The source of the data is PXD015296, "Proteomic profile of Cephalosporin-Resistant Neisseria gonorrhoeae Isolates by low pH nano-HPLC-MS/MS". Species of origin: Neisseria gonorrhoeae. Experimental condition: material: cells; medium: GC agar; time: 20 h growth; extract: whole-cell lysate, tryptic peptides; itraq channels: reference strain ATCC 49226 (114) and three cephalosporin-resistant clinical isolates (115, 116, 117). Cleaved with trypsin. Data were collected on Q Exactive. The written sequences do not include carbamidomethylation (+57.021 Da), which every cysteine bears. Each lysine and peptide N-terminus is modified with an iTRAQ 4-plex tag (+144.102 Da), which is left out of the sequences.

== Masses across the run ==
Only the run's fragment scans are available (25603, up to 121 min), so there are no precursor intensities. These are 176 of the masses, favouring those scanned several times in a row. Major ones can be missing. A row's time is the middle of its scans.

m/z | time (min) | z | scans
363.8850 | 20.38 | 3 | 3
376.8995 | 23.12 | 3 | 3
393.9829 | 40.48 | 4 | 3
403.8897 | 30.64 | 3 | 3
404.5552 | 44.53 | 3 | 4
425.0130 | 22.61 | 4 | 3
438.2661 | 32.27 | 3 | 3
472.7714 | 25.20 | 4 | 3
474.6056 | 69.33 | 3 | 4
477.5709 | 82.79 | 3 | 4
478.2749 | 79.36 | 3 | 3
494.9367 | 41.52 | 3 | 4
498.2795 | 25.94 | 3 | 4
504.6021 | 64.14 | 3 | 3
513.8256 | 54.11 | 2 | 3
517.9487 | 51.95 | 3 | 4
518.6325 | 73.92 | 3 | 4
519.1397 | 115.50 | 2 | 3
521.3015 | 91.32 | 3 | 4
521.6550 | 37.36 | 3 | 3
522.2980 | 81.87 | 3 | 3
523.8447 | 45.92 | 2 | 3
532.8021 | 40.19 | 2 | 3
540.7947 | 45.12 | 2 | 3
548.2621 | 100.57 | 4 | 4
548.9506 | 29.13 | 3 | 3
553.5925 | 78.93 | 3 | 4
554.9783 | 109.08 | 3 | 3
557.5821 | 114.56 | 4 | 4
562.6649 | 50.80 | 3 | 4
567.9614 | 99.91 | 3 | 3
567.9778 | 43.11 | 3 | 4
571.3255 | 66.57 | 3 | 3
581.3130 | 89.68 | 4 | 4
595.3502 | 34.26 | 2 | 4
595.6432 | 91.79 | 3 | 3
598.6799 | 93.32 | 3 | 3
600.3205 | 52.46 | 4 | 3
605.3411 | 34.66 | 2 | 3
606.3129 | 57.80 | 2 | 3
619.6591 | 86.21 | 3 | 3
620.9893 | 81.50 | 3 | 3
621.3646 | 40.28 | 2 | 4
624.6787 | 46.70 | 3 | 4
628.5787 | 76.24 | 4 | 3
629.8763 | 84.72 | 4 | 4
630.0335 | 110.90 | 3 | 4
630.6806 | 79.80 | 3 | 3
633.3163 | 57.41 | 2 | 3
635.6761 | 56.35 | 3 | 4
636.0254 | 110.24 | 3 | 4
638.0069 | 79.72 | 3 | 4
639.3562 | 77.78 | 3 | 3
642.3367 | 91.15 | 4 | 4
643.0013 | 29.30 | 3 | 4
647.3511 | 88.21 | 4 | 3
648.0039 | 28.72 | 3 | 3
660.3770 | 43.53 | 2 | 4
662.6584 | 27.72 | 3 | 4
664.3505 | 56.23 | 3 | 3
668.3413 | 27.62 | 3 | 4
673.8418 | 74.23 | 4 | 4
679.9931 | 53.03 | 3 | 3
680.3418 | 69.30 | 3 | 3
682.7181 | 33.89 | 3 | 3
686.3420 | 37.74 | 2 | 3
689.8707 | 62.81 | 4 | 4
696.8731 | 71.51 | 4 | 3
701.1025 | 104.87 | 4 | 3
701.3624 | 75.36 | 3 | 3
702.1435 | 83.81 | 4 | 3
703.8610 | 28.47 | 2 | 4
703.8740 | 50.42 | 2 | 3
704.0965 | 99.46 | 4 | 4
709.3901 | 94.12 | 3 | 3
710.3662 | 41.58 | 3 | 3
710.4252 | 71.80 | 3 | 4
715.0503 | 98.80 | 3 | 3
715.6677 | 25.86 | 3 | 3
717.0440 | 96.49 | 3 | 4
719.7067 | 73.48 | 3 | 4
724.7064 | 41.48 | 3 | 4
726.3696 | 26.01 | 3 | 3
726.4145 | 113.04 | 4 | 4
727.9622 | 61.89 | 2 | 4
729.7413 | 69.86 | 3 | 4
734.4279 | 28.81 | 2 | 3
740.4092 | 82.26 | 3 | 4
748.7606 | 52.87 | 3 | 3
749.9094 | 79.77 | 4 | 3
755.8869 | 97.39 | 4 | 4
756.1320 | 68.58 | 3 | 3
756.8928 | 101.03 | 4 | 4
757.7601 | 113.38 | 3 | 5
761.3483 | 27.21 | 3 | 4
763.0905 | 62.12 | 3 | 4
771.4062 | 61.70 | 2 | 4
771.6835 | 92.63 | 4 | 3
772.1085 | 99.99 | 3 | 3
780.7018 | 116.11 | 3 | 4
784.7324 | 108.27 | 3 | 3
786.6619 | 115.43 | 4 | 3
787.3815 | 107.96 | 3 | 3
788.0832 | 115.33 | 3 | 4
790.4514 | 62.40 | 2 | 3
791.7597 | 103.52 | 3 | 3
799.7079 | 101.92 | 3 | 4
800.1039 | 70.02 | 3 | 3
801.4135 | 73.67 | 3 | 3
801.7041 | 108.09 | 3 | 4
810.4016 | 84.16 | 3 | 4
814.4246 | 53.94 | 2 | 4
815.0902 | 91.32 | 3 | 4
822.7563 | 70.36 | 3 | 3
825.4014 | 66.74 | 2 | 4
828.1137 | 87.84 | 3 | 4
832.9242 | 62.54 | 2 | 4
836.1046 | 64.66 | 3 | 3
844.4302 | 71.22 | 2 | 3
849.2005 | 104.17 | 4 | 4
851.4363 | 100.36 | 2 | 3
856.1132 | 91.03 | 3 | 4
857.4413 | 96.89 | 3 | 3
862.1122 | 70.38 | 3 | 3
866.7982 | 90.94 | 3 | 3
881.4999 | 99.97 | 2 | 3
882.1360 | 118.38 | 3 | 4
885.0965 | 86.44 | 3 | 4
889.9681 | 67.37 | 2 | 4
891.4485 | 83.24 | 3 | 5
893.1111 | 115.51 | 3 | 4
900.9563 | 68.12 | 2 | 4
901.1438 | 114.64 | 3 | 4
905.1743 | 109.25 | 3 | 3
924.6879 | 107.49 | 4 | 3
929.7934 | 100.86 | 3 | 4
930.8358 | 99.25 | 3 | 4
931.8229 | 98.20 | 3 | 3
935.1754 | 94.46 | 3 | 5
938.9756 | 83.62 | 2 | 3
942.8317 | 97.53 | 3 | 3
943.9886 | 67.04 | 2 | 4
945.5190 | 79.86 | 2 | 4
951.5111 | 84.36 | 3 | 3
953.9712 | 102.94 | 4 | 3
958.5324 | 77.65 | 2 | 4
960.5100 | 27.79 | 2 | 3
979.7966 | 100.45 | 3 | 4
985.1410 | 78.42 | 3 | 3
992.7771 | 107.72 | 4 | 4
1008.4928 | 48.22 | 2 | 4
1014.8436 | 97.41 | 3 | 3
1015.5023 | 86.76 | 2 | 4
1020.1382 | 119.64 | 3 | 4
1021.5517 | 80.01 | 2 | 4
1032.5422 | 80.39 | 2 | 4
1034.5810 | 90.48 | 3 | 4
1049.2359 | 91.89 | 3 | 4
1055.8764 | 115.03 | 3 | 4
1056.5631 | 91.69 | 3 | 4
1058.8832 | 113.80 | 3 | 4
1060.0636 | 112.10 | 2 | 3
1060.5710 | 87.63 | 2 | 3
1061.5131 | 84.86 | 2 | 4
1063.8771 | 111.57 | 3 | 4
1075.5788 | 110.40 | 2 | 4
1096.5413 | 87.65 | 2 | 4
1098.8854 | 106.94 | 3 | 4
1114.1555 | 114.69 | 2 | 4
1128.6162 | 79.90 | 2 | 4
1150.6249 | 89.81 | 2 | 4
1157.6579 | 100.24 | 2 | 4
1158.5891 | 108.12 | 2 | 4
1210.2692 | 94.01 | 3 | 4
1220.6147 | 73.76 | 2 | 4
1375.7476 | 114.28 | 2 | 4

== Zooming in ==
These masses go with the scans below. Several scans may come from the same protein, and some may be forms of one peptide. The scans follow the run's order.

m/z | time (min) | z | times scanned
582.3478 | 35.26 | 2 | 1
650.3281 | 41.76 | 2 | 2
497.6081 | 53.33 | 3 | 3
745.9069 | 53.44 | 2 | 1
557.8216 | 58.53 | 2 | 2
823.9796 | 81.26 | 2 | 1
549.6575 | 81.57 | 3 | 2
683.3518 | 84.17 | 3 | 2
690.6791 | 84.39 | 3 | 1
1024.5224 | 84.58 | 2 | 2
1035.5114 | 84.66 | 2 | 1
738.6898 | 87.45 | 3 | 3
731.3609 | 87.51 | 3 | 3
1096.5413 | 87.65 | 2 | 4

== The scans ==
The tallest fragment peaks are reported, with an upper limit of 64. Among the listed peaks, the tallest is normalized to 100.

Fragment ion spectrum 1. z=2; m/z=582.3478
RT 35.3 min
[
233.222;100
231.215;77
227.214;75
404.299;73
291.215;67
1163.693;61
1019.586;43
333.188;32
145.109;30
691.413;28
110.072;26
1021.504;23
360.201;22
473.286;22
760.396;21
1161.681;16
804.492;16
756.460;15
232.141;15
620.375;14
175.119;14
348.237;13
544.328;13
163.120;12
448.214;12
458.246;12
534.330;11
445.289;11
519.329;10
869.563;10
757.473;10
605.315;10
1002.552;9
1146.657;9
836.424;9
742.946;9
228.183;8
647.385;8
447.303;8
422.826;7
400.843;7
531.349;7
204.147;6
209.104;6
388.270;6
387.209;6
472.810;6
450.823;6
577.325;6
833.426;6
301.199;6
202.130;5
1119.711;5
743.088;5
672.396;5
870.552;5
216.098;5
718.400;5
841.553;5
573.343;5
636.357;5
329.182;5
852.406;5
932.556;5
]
Interpreted peaks: intact tag at 145.109, a1 at 204.147, b1 at 232.141, y1 at 291.215, b2 at 360.201, y2 at 404.299, a3 at 445.289, b3 at 473.286, y3 at 519.329, b4 at 544.328, p-H2O++ at 573.343, y4 at 620.375, y5 at 691.413, b6 at 760.396, y6 at 804.492, y7 at 932.556, p at 1163.693
Match: SQLATDLK (prob. 99%)
From: Phage associated protein (WHOF_00502C, A0AB74EF66)

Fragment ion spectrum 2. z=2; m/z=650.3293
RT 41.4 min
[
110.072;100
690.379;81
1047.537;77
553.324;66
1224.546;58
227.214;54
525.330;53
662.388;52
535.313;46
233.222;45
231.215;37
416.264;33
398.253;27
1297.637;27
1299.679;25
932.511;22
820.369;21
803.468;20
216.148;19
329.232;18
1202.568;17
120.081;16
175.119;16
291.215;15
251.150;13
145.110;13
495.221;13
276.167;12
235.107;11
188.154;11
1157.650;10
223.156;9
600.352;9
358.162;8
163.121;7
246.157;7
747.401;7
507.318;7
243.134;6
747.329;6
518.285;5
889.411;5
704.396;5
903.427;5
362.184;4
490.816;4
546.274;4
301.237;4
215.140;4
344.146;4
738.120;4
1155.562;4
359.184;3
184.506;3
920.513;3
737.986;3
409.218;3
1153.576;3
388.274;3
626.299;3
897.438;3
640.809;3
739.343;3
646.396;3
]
Interpreted peaks: imm H at 110.072, imm F at 120.081, intact tag at 145.110, a1 at 188.154, internal LE-CO at 215.140, b1 at 216.148, internal HL-CO at 223.156, y2-H2O at 235.107, internal LE at 243.134, internal HL at 251.150, a2 at 301.237, b2 at 329.232, internal LED at 358.162, a3 at 388.274, b3-H2O at 398.253, b3 at 416.264, internal HLED at 495.221, a4 at 525.330, b4-H2O at 535.313, b4 at 553.324, a5 at 662.388, b5 at 690.379, y6 at 747.329, b6 at 803.468, b7 at 932.511, b8 at 1047.537
Match: AISHHLEDFS (prob. 99%)
From: Uncharacterized protein (E8M63_12720, A0A1D3FW93)

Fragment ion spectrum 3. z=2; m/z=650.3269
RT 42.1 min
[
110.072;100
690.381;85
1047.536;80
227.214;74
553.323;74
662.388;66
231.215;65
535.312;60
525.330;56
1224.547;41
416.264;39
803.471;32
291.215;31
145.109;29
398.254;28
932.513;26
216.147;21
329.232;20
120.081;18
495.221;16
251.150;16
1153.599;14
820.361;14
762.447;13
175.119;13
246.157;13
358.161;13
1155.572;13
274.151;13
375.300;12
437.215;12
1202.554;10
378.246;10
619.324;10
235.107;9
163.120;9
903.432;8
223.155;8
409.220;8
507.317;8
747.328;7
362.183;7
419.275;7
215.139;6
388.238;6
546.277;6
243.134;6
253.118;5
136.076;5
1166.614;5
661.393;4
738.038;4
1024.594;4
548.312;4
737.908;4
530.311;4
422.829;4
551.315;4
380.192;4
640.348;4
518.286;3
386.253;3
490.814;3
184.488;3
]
Same precursor as scan 2. The peaks in common include scan 2's b2, b3, b4, b5, b6, b7, b8 and y6.
Interpreted peaks: imm H at 110.072, imm F at 120.081, intact tag at 145.109, internal LE-CO at 215.139, b1 at 216.147, internal HL-CO at 223.155, y2-H2O at 235.107, internal LE at 243.134, internal HL at 251.150, y2 at 253.118, b2 at 329.232, internal LED at 358.161, internal HLE-H2O at 362.183, internal HLE at 380.192, b3-H2O at 398.254, b3 at 416.264, internal HLED at 495.221, a4 at 525.330, b4-H2O at 535.312, b4 at 553.323, a5 at 662.388, b5 at 690.381, y6 at 747.328, b6 at 803.471, b7 at 932.513, b8 at 1047.536
Match: AISHHLEDFS (prob. 99%)
From: Uncharacterized protein (E8M63_12720, A0A1D3FW93)

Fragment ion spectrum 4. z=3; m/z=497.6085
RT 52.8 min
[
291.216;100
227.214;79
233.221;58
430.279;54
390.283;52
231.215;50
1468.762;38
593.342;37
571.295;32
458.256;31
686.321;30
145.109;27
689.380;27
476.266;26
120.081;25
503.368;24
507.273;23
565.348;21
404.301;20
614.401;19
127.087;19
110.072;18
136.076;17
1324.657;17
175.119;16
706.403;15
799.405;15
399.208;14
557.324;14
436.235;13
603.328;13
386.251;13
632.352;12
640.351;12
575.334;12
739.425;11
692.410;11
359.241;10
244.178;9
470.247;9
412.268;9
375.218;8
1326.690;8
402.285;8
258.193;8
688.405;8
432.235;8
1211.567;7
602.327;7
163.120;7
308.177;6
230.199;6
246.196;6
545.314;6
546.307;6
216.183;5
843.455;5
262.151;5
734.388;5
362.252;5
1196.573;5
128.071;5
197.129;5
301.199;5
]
Interpreted peaks: imm H at 110.072, imm Y at 136.076, intact tag at 145.109, y1 at 175.119, a1 at 230.199, b1 at 258.193, y2 at 262.151, b2 at 359.241, y3 at 399.208, a3 at 402.285, b3-H2O at 412.268, b3 at 430.279, y4 at 470.247, a4 at 565.348, y5 at 571.295, b4-H2O at 575.334, b4 at 593.342, y6 at 686.321, b5 at 692.410, y7 at 799.405
Match: ITAYVIDTAHSR (prob. 99%)
From: Magnesium and cobalt efflux protein CorC (corC, A0A1D3F2Q2)

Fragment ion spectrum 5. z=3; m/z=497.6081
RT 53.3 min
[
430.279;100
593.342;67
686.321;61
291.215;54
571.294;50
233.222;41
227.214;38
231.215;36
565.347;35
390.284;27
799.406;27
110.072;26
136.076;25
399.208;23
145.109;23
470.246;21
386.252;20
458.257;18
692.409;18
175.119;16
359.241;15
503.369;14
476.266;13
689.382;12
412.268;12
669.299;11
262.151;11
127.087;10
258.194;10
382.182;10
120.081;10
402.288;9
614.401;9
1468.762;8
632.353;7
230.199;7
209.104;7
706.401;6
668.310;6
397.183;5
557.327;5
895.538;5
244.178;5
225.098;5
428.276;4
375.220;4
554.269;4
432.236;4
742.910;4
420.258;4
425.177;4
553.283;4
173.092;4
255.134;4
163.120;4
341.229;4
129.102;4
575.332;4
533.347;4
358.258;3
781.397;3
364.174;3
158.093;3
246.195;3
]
The same precursor as scan 4. The peaks in common include scan 4's b5, y1, y2, y3, y4, y5, y6 and y7.
Interpreted peaks: imm H at 110.072, imm Y at 136.076, intact tag at 145.109, y1-NH3 at 158.093, internal TA at 173.092, y1 at 175.119, internal AH at 209.104, internal HS at 225.098, a1 at 230.199, b1 at 258.194, y2 at 262.151, b2-H2O at 341.229, b2 at 359.241, y3-NH3 at 382.182, internal TAHS at 397.183, y3 at 399.208, a3 at 402.288, b3-H2O at 412.268, internal DTAH at 425.177, b3 at 430.279, y4 at 470.246, y5-H2O at 553.283, y5-NH3 at 554.269, a4 at 565.347, y5 at 571.294, b4-H2O at 575.332, b4 at 593.342, y6-H2O at 668.310, y6-NH3 at 669.299, y6 at 686.321, b5 at 692.409, y7-H2O at 781.397, y7 at 799.406
Match: ITAYVIDTAHSR (prob. 99%)
From: Magnesium and cobalt efflux protein CorC (corC, A0A1D3F2Q2)

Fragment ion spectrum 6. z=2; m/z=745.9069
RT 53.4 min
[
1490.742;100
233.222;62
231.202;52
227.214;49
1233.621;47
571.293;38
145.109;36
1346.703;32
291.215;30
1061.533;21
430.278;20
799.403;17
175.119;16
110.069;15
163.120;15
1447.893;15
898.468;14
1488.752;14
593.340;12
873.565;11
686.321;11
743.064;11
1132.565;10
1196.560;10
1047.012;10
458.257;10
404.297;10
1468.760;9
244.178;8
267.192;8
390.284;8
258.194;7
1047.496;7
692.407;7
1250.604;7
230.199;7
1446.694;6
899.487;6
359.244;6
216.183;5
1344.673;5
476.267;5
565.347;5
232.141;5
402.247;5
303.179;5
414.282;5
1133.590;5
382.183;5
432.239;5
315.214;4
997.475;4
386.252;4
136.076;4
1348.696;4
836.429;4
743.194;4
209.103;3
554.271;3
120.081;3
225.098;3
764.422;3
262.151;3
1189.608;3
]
Same neutral mass as scan 5, at another charge and at about the same time. The peaks in common include scan 5's b3, b4, b5, y1, y2, y5, y6 and y7.
Interpreted peaks: imm H at 110.069, imm Y at 136.076, intact tag at 145.109, y1 at 175.119, a1 at 230.199, b1 at 258.194, y2 at 262.151, b2 at 359.244, y3-NH3 at 382.183, b3 at 430.278, y5-NH3 at 554.271, a4 at 565.347, y5 at 571.293, b4 at 593.340, y6 at 686.321, b5 at 692.407, y7 at 799.403, y8 at 898.468, y9 at 1061.533, y10 at 1132.565, y11 at 1233.621
Match: ITAYVIDTAHSR (prob. 99%)
From: Magnesium and cobalt efflux protein CorC (corC, A0A1D3F2Q2)

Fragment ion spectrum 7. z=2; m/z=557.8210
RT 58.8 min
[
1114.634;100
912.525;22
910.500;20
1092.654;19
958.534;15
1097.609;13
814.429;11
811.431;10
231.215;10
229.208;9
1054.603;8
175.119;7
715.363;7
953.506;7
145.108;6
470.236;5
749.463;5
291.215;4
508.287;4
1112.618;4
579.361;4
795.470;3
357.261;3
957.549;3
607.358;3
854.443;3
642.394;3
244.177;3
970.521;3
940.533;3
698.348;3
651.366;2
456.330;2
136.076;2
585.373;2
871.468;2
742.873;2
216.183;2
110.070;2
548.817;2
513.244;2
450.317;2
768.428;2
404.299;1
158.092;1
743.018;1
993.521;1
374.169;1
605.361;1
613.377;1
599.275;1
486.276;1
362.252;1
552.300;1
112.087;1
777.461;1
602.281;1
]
Interpreted peaks: nothing assigned
Match: no reliable match

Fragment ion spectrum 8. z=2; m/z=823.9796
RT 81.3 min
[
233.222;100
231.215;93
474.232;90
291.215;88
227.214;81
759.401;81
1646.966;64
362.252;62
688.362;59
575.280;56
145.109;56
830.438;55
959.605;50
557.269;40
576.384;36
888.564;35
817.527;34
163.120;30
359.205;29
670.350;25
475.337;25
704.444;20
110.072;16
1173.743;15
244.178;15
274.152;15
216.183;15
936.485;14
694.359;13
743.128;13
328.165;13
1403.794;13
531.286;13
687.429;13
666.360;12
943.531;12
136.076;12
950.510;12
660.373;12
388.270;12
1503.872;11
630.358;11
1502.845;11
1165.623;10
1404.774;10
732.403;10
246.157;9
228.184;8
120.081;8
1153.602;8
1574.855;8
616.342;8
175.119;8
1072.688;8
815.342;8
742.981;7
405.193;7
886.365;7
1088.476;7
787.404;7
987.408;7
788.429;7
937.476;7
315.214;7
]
Interpreted peaks: intact tag at 145.109, a1 at 216.183, b1 at 244.178, y1 at 291.215, b2 at 359.205, y2 at 362.252, b3 at 474.232, y3 at 475.337, b4-H2O at 557.269, b4 at 575.280, y4 at 576.384, a5 at 660.373, b5-H2O at 670.350, b5 at 688.362, y5 at 704.444, b6 at 759.401, y6 at 817.527, b7 at 830.438, y7 at 888.564, b8 at 943.531, y8 at 959.605, y9 at 1072.688, y10 at 1173.743, y12 at 1403.794, p at 1646.966
Match: VDDTLAALQTLAK (prob. 99%)
From: UDP-N-acetylmuramoyl-tripeptide--D-alanyl-D-alanine ligase (murF, A0A1D3IH93)

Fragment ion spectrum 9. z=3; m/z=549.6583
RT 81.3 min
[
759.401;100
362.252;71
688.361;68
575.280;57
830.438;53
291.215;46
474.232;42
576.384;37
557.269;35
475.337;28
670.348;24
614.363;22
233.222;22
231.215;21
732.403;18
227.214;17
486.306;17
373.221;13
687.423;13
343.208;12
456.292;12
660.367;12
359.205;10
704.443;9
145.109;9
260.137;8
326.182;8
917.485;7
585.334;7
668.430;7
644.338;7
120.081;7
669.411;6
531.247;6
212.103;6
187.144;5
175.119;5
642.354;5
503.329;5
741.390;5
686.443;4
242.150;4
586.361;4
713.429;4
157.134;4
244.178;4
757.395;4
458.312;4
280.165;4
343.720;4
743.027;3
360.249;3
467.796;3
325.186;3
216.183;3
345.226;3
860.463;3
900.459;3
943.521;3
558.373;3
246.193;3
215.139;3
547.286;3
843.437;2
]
Same neutral mass as scan 8, at another charge and at about the same time. Shared peaks include scan 8's b6, b7, b8, y1, y2, y3, y4 and y5.
Interpreted peaks: intact tag at 145.109, internal TL-CO at 187.144, internal TL at 215.139, a1 at 216.183, internal LQ at 242.150, b1 at 244.178, y1 at 291.215, y5-H2O++ at 343.720, y2-NH3 at 345.226, b2 at 359.205, y2 at 362.252, y3-NH3 at 458.312, b3 at 474.232, y3 at 475.337, a4 at 547.286, b4-H2O at 557.269, y4-H2O at 558.373, b4 at 575.280, y4 at 576.384, a5 at 660.367, b5-H2O at 670.348, b5 at 688.361, y5 at 704.443, b6-H2O at 741.390, b6 at 759.401, b7 at 830.438, b8 at 943.521
Match: VDDTLAALQTLAK (prob. 99%)
From: UDP-N-acetylmuramoyl-tripeptide--D-alanyl-D-alanine ligase (murF, A0A1D3IH93)

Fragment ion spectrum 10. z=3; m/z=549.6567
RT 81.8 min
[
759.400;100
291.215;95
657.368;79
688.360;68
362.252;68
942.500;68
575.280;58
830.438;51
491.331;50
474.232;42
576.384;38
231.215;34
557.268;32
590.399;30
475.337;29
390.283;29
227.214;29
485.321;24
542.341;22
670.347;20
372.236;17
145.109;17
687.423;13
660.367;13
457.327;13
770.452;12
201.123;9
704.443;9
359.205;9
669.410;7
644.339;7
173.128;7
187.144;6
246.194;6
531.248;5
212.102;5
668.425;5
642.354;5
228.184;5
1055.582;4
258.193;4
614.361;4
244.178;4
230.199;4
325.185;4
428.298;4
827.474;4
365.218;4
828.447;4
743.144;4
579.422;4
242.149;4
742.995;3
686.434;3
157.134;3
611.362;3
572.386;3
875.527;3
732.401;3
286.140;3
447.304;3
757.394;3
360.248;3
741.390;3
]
Same neutral mass as scan 8, at another charge. Shared peaks include scan 8's b5, b6, b7, y1, y2, y3, y4 and y5.
Interpreted peaks: intact tag at 145.109, internal LQ at 242.149, b1 at 244.178, y1 at 291.215, b2 at 359.205, y2 at 362.252, y3-H2O at 457.327, b3 at 474.232, y3 at 475.337, b4-H2O at 557.268, b4 at 575.280, y4 at 576.384, a5 at 660.367, b5-H2O at 670.347, y5-H2O at 686.434, y5-NH3 at 687.423, b5 at 688.360, y5 at 704.443, b6-H2O at 741.390, b6 at 759.400, b7 at 830.438
Match: VDDTLAALQTLAK (prob. 99%)
From: UDP-N-acetylmuramoyl-tripeptide--D-alanyl-D-alanine ligase (murF, A0A1D3IH93)

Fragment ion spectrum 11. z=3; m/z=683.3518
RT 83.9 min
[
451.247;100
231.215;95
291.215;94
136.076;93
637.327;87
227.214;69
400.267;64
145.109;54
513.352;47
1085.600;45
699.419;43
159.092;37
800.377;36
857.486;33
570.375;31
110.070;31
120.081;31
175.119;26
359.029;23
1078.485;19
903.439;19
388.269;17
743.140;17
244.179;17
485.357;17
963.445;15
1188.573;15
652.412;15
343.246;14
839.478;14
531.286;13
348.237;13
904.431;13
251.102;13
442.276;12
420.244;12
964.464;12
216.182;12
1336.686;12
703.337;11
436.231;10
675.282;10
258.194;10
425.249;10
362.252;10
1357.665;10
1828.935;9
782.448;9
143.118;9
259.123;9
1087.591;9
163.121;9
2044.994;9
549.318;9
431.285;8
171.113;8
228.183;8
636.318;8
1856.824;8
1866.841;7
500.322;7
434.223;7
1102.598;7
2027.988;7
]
Interpreted peaks: imm Y at 136.076, internal GI-CO at 143.118, intact tag at 145.109, imm W at 159.092, internal GI at 171.113, a1 at 216.182, b1 at 244.179, y1 at 291.215, b2 at 343.246, b3 at 400.267, y2-NH3 at 434.223, y2 at 451.247, a4 at 485.357, b4 at 513.352, b5 at 570.375, y3 at 637.327, b6 at 699.419, b7-H2O at 782.448, b8-H2O at 839.478, b8 at 857.486, y5 at 963.445, y6 at 1078.485, b10 at 1085.600
Match: VVGIGETGLDYYWCK (prob. 99%)
From: DNAase (NGO_0349, Q5F9P4)

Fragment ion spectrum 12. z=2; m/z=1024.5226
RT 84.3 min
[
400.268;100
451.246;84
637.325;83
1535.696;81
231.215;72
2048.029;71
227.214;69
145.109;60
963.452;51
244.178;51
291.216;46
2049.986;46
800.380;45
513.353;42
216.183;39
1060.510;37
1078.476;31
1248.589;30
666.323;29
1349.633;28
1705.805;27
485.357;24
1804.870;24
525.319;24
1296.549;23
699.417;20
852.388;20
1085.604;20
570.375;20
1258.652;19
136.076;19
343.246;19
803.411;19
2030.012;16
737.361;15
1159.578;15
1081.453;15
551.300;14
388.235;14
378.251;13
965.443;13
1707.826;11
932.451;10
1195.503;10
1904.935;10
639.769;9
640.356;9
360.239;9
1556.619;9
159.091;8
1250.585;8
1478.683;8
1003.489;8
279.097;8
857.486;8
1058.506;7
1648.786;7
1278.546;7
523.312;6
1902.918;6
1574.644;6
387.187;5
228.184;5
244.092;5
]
Same neutral mass as scan 11, in a different charge state and at about the same time. Shared peaks include that scan's b6, b8, b10, y1, y2, y3, y5 and y6.
Interpreted peaks: imm Y at 136.076, intact tag at 145.109, imm W at 159.091, a1 at 216.183, b1 at 244.178, internal DY at 279.097, y1 at 291.216, b2 at 343.246, internal TGLD at 387.187, b3 at 400.268, y2 at 451.246, a4 at 485.357, b4 at 513.353, b5 at 570.375, y3 at 637.325, b6 at 699.417, b8 at 857.486, y5 at 963.452, y6 at 1078.476, b10 at 1085.604, y8 at 1248.589, y9 at 1349.633, y10 at 1478.683, y11 at 1535.696, y12 at 1648.786, y13 at 1705.805, y14 at 1804.870, p at 2048.029
Match: VVGIGETGLDYYWCK (prob. 99%)
From: DNAase (NGO_0349, Q5F9P4)

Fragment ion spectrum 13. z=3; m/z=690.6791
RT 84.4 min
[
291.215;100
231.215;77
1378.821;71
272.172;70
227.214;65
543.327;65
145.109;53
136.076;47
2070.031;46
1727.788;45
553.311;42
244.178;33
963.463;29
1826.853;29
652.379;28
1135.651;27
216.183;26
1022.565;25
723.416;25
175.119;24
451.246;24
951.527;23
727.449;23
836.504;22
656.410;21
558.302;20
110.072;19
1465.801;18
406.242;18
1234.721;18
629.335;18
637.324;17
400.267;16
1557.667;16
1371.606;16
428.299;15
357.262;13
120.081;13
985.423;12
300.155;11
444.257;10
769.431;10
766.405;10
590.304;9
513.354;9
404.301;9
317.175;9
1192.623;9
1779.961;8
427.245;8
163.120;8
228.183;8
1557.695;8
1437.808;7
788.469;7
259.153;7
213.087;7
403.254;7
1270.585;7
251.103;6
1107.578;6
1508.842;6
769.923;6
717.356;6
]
Relative to scan 11, the neutral mass is about 21.98 Da heavier. Recurring here: that scan's b1, b3, b4, y1, y2, y3 and y5. Moved by the same mass: scan 11's b10 to 1107.578.
Interpreted peaks: imm Y at 136.076, intact tag at 145.109, a1 at 216.183, b1 at 244.178, y1 at 291.215, internal IGE at 300.155, b3 at 400.267, y2 at 451.246, b4 at 513.354, y3 at 637.324, y5 at 963.463, b10 at 1107.578, y9 at 1371.606, y11 at 1557.667, y13 at 1727.788, y14 at 1826.853, p at 2070.031
Match: VVGIGETGLDYYWCK with a sodium ion in place of a proton (+21.982 Da) (unlocalised) (prob. 90%)
From: DNAase (NGO_0349, Q5F9P4)

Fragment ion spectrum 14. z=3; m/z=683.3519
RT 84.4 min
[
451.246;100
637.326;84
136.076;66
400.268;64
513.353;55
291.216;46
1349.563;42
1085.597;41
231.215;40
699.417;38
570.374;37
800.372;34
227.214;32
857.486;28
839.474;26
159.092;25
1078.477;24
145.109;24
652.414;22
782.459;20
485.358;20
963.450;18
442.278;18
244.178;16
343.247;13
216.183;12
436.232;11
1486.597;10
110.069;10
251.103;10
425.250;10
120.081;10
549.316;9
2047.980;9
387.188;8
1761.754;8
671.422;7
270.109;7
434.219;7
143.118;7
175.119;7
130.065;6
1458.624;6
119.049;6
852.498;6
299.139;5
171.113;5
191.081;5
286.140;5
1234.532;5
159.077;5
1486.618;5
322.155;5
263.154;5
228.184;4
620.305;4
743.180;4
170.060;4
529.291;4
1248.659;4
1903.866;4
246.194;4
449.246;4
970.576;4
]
The same precursor as scan 11. Shared peaks include that scan's b6, b8, b10, y1, y2, y3, y5 and y6.
Interpreted peaks: imm Y at 136.076, internal GI-CO at 143.118, intact tag at 145.109, internal TG at 159.077, imm W at 159.092, internal GI at 171.113, a1 at 216.183, b1 at 244.178, internal GLD at 286.140, y1 at 291.216, b2 at 343.247, internal TGLD at 387.188, b3 at 400.268, y2-NH3 at 434.219, y2 at 451.246, a4 at 485.358, b4 at 513.353, b5 at 570.374, y3-NH3 at 620.305, y3 at 637.326, a6 at 671.422, b6 at 699.417, b7-H2O at 782.459, b8-H2O at 839.474, b8 at 857.486, y5 at 963.450, b9 at 970.576, y6 at 1078.477, b10 at 1085.597, b11 at 1248.659
Match: VVGIGETGLDYYWCK (prob. 99%)
From: DNAase (NGO_0349, Q5F9P4)

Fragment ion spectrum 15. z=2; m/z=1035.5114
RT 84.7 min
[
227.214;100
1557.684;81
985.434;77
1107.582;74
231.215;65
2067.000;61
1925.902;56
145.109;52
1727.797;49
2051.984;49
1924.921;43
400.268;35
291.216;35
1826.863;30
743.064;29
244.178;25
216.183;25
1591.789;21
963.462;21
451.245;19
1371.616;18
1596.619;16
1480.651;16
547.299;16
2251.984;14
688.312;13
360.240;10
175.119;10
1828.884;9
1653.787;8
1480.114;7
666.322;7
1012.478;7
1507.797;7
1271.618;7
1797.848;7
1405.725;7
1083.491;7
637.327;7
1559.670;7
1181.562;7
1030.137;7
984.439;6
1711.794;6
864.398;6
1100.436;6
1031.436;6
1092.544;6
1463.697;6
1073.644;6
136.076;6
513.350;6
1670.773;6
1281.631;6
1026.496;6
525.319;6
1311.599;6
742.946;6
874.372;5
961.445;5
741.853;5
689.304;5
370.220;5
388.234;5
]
Same neutral mass as scan 13, in a different charge state and at about the same time. The peaks in common include that scan's y1, y2, y3, y5, y9, y11, y13 and y14.
Interpreted peaks: imm Y at 136.076, intact tag at 145.109, a1 at 216.183, b1 at 244.178, y1 at 291.216, b3 at 400.268, y2 at 451.245, b4 at 513.350, y3 at 637.327, y13++ at 864.398, y5 at 963.462, b10 at 1107.582, y9 at 1371.616, y11 at 1557.684, y12 at 1670.773, y13 at 1727.797, y14 at 1826.863
Match: VVGIGETGLDYYWCK + a sodium ion in place of a proton (+21.982 Da) (site open) (prob. 90%)
From: DNAase (NGO_0349, Q5F9P4)

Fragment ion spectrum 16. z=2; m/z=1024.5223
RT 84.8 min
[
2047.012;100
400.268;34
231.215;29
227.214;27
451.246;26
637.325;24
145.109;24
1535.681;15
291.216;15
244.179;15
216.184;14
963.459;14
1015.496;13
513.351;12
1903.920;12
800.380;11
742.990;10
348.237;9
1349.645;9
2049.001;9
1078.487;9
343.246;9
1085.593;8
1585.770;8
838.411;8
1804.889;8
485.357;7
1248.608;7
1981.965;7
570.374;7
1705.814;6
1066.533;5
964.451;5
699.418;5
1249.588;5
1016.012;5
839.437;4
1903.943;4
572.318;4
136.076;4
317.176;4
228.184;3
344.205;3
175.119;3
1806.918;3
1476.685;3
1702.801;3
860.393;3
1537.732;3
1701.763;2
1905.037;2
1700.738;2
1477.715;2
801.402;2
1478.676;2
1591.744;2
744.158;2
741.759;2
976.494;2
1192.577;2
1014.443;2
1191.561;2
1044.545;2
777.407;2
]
Same precursor as scan 12. Recurring here: scan 12's y3, y5, y6, y9, y10, y11, y13 and y14.
Interpreted peaks: imm Y at 136.076, intact tag at 145.109, a1 at 216.184, b1 at 244.179, y1 at 291.216, b2 at 343.246, b3 at 400.268, y2 at 451.246, a4 at 485.357, b4 at 513.351, b5 at 570.374, y3 at 637.325, b6 at 699.418, y4 at 800.380, y5 at 963.459, p-NH3++ at 1016.012, y6 at 1078.487, b10 at 1085.593, y7 at 1191.561, y9 at 1349.645, y10 at 1478.676, y11 at 1535.681, y13 at 1705.814, y14 at 1804.889
Match: VVGIGETGLDYYWCK (prob. 99%)
From: DNAase (NGO_0349, Q5F9P4)

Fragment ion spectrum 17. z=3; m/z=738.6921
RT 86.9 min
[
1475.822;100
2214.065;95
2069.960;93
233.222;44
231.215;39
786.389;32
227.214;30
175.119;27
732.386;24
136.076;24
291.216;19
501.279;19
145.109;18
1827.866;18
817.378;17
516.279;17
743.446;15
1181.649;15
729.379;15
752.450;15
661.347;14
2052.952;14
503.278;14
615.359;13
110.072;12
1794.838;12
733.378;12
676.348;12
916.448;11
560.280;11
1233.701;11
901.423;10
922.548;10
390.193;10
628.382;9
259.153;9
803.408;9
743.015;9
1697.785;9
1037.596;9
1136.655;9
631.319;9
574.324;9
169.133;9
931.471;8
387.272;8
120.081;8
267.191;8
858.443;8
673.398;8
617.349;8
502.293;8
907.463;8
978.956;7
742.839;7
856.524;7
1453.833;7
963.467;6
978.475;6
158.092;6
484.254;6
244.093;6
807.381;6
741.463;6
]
Interpreted peaks: nothing assigned
Match: no reliable match

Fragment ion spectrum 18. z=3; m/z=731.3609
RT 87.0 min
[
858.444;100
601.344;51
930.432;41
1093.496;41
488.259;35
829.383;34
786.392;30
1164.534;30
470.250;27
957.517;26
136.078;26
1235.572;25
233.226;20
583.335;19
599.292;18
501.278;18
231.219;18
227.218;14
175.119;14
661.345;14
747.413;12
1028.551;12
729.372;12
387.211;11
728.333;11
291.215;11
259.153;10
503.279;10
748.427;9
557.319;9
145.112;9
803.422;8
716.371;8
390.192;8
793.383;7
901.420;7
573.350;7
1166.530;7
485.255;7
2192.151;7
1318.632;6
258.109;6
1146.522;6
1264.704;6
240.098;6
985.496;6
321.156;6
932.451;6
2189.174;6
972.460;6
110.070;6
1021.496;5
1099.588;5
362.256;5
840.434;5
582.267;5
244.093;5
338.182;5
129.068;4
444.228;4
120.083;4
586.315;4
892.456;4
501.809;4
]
Interpreted peaks: imm F at 120.083, imm Y at 136.078, y1 at 175.119, internal EQ-H2O at 240.098, internal EN at 244.093, internal EQ at 258.109, b1 at 259.153, y2-NH3 at 321.156, y2 at 338.182, b2 at 387.211, b3-H2O at 470.250, y3 at 485.255, b3 at 488.259, a4 at 573.350, y4-NH3 at 582.267, b4-H2O at 583.335, y4 at 599.292, b4 at 601.344, y5 at 728.333, y6 at 829.383, b6-H2O at 840.434, b6 at 858.444, y7 at 930.432, b7 at 957.517, b8 at 1028.551, y8 at 1093.496, b9 at 1099.588, y9-H2O at 1146.522, y9 at 1164.534, y10 at 1235.572
Match: NQTLEQVAAYTTENFYR (prob. 99%)
From: DNAase (NGO_0349, Q5F9P4)
Probably co-isolated: NMITGAAQMDGAILVCSAADGPMPQTR/4 at m/z 730.85, with b2 at 390.192, y4 at 501.278, b3 at 503.279, b5 at 661.345, y6 at 729.372, y7 at 786.392, b7 at 803.422, y8 at 901.420, y9 at 972.460

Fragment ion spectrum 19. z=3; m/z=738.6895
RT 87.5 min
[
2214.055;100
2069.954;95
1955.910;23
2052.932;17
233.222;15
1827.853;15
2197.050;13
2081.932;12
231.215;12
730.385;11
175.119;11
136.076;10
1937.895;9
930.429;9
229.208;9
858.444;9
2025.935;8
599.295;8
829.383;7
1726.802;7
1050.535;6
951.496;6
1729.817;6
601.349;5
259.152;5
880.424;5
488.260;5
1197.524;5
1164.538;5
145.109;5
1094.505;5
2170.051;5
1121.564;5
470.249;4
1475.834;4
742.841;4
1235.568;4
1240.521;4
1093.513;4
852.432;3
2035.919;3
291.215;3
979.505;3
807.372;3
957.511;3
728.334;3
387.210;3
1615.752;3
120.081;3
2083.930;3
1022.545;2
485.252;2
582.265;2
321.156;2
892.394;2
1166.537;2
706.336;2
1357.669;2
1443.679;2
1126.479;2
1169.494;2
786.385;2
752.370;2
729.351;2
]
Against scan 18, this peptide measures about 21.99 Da heavier. The peaks in common include that scan's y3, y4, y5, y6, y7, y8, y9 and y10. Moved by the same mass: that scan's b6 to 880.424, b7 to 979.505, b8 to 1050.535, b9 to 1121.564.
Interpreted peaks: imm F at 120.081, imm Y at 136.076, intact tag at 145.109, y1 at 175.119, b1 at 259.152, y2-NH3 at 321.156, b2 at 387.210, b3-H2O at 470.249, y3 at 485.252, b3 at 488.260, y4-NH3 at 582.265, y4 at 599.295, b4 at 601.349, y5 at 728.334, b5 at 752.370, y13++ at 807.372, y6 at 829.383, a6 at 852.432, b6 at 880.424, y7 at 930.429, a7 at 951.496, b7 at 979.505, b8 at 1050.535, y8 at 1093.513, b9 at 1121.564, y9 at 1164.538, y10 at 1235.568, b13 at 1615.752, y14 at 1726.802, b14 at 1729.817, y15 at 1827.853, y16-H2O at 1937.895, y16 at 1955.910, p at 2214.055
Match: NQTLEQVAAYTTENFYR + a sodium ion in place of a proton (+21.982 Da) (site open) (prob. 90%)
From: DNAase (NGO_0349, Q5F9P4)

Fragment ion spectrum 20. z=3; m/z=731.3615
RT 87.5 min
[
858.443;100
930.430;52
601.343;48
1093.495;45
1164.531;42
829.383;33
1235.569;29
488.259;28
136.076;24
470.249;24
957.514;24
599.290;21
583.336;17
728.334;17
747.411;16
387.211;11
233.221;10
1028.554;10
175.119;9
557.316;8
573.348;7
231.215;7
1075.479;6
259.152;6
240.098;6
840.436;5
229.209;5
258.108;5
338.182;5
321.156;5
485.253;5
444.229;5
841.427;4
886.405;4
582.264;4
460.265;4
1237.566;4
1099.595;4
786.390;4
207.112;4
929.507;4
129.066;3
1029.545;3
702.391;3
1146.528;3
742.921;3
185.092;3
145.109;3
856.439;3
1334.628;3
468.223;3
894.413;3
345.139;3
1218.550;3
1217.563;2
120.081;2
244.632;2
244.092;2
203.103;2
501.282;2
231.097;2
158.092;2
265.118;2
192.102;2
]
Same precursor as scan 18. The peaks in common include that scan's y3, y4, y5, y6, y7, y8, y9 and y10.
Interpreted peaks: imm F at 120.081, imm Y at 136.076, intact tag at 145.109, y1-NH3 at 158.092, y1 at 175.119, internal TT-H2O at 185.092, internal TT at 203.103, internal TE at 231.097, internal EQ-H2O at 240.098, internal EN at 244.092, internal EQ at 258.108, b1 at 259.152, internal YT at 265.118, y2-NH3 at 321.156, y2 at 338.182, internal TEN at 345.139, b2 at 387.211, a3 at 460.265, y3-NH3 at 468.223, b3-H2O at 470.249, y3 at 485.253, b3 at 488.259, a4 at 573.348, y4-NH3 at 582.264, b4-H2O at 583.336, y4 at 599.290, b4 at 601.343, y5 at 728.334, y6 at 829.383, b6-H2O at 840.436, b6 at 858.443, y7 at 930.430, b7 at 957.514, b8 at 1028.554, y8-H2O at 1075.479, y8 at 1093.495, b9 at 1099.595, y9-H2O at 1146.528, y9 at 1164.531, y10-H2O at 1217.563, y10-NH3 at 1218.550, y10 at 1235.569, y11 at 1334.628
Match: NQTLEQVAAYTTENFYR (prob. 99%)
From: DNAase (NGO_0349, Q5F9P4)

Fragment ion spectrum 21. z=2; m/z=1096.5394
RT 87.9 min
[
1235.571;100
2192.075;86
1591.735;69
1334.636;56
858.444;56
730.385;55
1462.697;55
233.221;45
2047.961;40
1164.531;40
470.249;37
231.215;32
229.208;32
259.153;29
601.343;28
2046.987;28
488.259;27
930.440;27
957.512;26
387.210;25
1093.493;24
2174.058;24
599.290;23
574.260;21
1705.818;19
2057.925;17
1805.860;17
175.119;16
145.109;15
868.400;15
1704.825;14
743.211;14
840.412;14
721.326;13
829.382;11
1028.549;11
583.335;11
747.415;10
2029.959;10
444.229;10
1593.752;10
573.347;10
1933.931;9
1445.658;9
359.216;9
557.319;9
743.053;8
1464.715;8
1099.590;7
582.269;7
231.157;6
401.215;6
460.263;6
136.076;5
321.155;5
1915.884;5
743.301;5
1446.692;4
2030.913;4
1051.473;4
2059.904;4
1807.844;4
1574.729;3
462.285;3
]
The same neutral mass as scan 20, at another charge and at about the same time. Recurring here: scan 20's b9, y1, y4, y6, y8, y9, y10 and y11.
Interpreted peaks: imm Y at 136.076, intact tag at 145.109, y1 at 175.119, a1 at 231.157, b1 at 259.153, y2-NH3 at 321.155, a2 at 359.216, b2 at 387.210, a3 at 460.263, b3-H2O at 470.249, b3 at 488.259, a4 at 573.347, y9-NH3++ at 574.260, y4-NH3 at 582.269, b4-H2O at 583.335, y4 at 599.290, b4 at 601.343, b5 at 730.385, y6 at 829.382, b6 at 858.444, b7 at 957.512, b8 at 1028.549, y8 at 1093.493, b9 at 1099.590, y9 at 1164.531, y10 at 1235.571, y11 at 1334.636, y12-NH3 at 1445.658, y12 at 1462.697, y13 at 1591.735, y14 at 1704.825, y14 13C at 1705.818, y15 at 1805.860, y16 at 1933.931, p at 2192.075
Match: NQTLEQVAAYTTENFYR (prob. 99%)
From: DNAase (NGO_0349, Q5F9P4)

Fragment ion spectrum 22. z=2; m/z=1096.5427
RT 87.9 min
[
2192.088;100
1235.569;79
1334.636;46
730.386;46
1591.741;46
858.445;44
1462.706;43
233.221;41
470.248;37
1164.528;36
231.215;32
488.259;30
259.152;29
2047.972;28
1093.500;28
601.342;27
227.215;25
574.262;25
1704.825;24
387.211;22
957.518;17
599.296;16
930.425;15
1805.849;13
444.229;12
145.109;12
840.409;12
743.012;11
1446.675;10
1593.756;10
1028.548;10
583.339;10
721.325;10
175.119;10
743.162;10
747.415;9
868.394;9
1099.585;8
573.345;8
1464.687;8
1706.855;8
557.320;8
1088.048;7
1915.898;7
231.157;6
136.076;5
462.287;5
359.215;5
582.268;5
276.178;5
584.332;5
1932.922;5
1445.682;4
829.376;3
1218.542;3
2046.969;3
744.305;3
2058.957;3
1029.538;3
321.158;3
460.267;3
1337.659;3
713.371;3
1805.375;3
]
Same precursor as scan 21 and at about the same time. Shared peaks include scan 21's y6, y8, y9, y10, y11, y12, y13 and y14.
Interpreted peaks: imm Y at 136.076, intact tag at 145.109, y1 at 175.119, a1 at 231.157, b1 at 259.152, y2-NH3 at 321.158, a2 at 359.215, b2 at 387.211, a3 at 460.267, b3-H2O at 470.248, b3 at 488.259, a4 at 573.345, y9-NH3++ at 574.262, y4-NH3 at 582.268, y4 at 599.296, b4 at 601.342, b5 at 730.386, y6 at 829.376, b6 at 858.445, y7 at 930.425, b7 at 957.518, b8 at 1028.548, y8 at 1093.500, b9 at 1099.585, y9 at 1164.528, y10-NH3 at 1218.542, y10 at 1235.569, y11 at 1334.636, y12-NH3 at 1445.682, y12 at 1462.706, y13 at 1591.741, y14 at 1704.825, p at 2192.088
Match: NQTLEQVAAYTTENFYR (prob. 99%)
From: DNAase (NGO_0349, Q5F9P4)

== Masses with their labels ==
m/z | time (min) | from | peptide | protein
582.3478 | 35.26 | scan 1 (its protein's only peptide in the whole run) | SQLATDLK | Phage associated protein (A0AB74EF66) (rests on one peptide)
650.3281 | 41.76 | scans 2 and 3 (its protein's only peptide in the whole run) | AISHHLEDFS | Uncharacterized protein (A0A1D3FW93) (rests on one peptide)
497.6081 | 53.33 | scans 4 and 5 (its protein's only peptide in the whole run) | ITAYVIDTAHSR | corC (rests on one peptide)
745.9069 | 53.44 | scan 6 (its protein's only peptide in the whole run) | ITAYVIDTAHSR | corC (rests on one peptide)
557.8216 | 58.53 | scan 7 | unlabelled | -
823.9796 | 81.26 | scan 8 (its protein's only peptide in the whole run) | VDDTLAALQTLAK | murF (rests on one peptide)
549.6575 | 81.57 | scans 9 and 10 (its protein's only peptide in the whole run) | VDDTLAALQTLAK | murF (rests on one peptide)
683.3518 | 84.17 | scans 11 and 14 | VVGIGETGLDYYWCK | DNAase (Q5F9P4)
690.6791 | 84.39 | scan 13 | VVGIGETGLDYYWCK plus a sodium ion in place of a proton (+21.982 Da), site not determined | DNAase (Q5F9P4)
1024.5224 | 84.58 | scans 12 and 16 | VVGIGETGLDYYWCK | DNAase (Q5F9P4)
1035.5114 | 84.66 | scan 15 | VVGIGETGLDYYWCK and a sodium ion in place of a proton (+21.982 Da), position not fixed by the fragments | DNAase (Q5F9P4)
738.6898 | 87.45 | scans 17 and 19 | NQTLEQVAAYTTENFYR plus a sodium ion in place of a proton (+21.982 Da), site not determined | DNAase (Q5F9P4)
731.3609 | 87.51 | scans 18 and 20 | NQTLEQVAAYTTENFYR | DNAase (Q5F9P4)
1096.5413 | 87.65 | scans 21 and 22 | NQTLEQVAAYTTENFYR | DNAase (Q5F9P4)

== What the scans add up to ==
- Scans 11, 12, 13, 14, 15, 16, 18, 19, 20, 21 and 22: 2 peptides of DNAase (NGO_0349, Q5F9P4). These scans cover residues 87-101 and 232-248 of its 259 residues.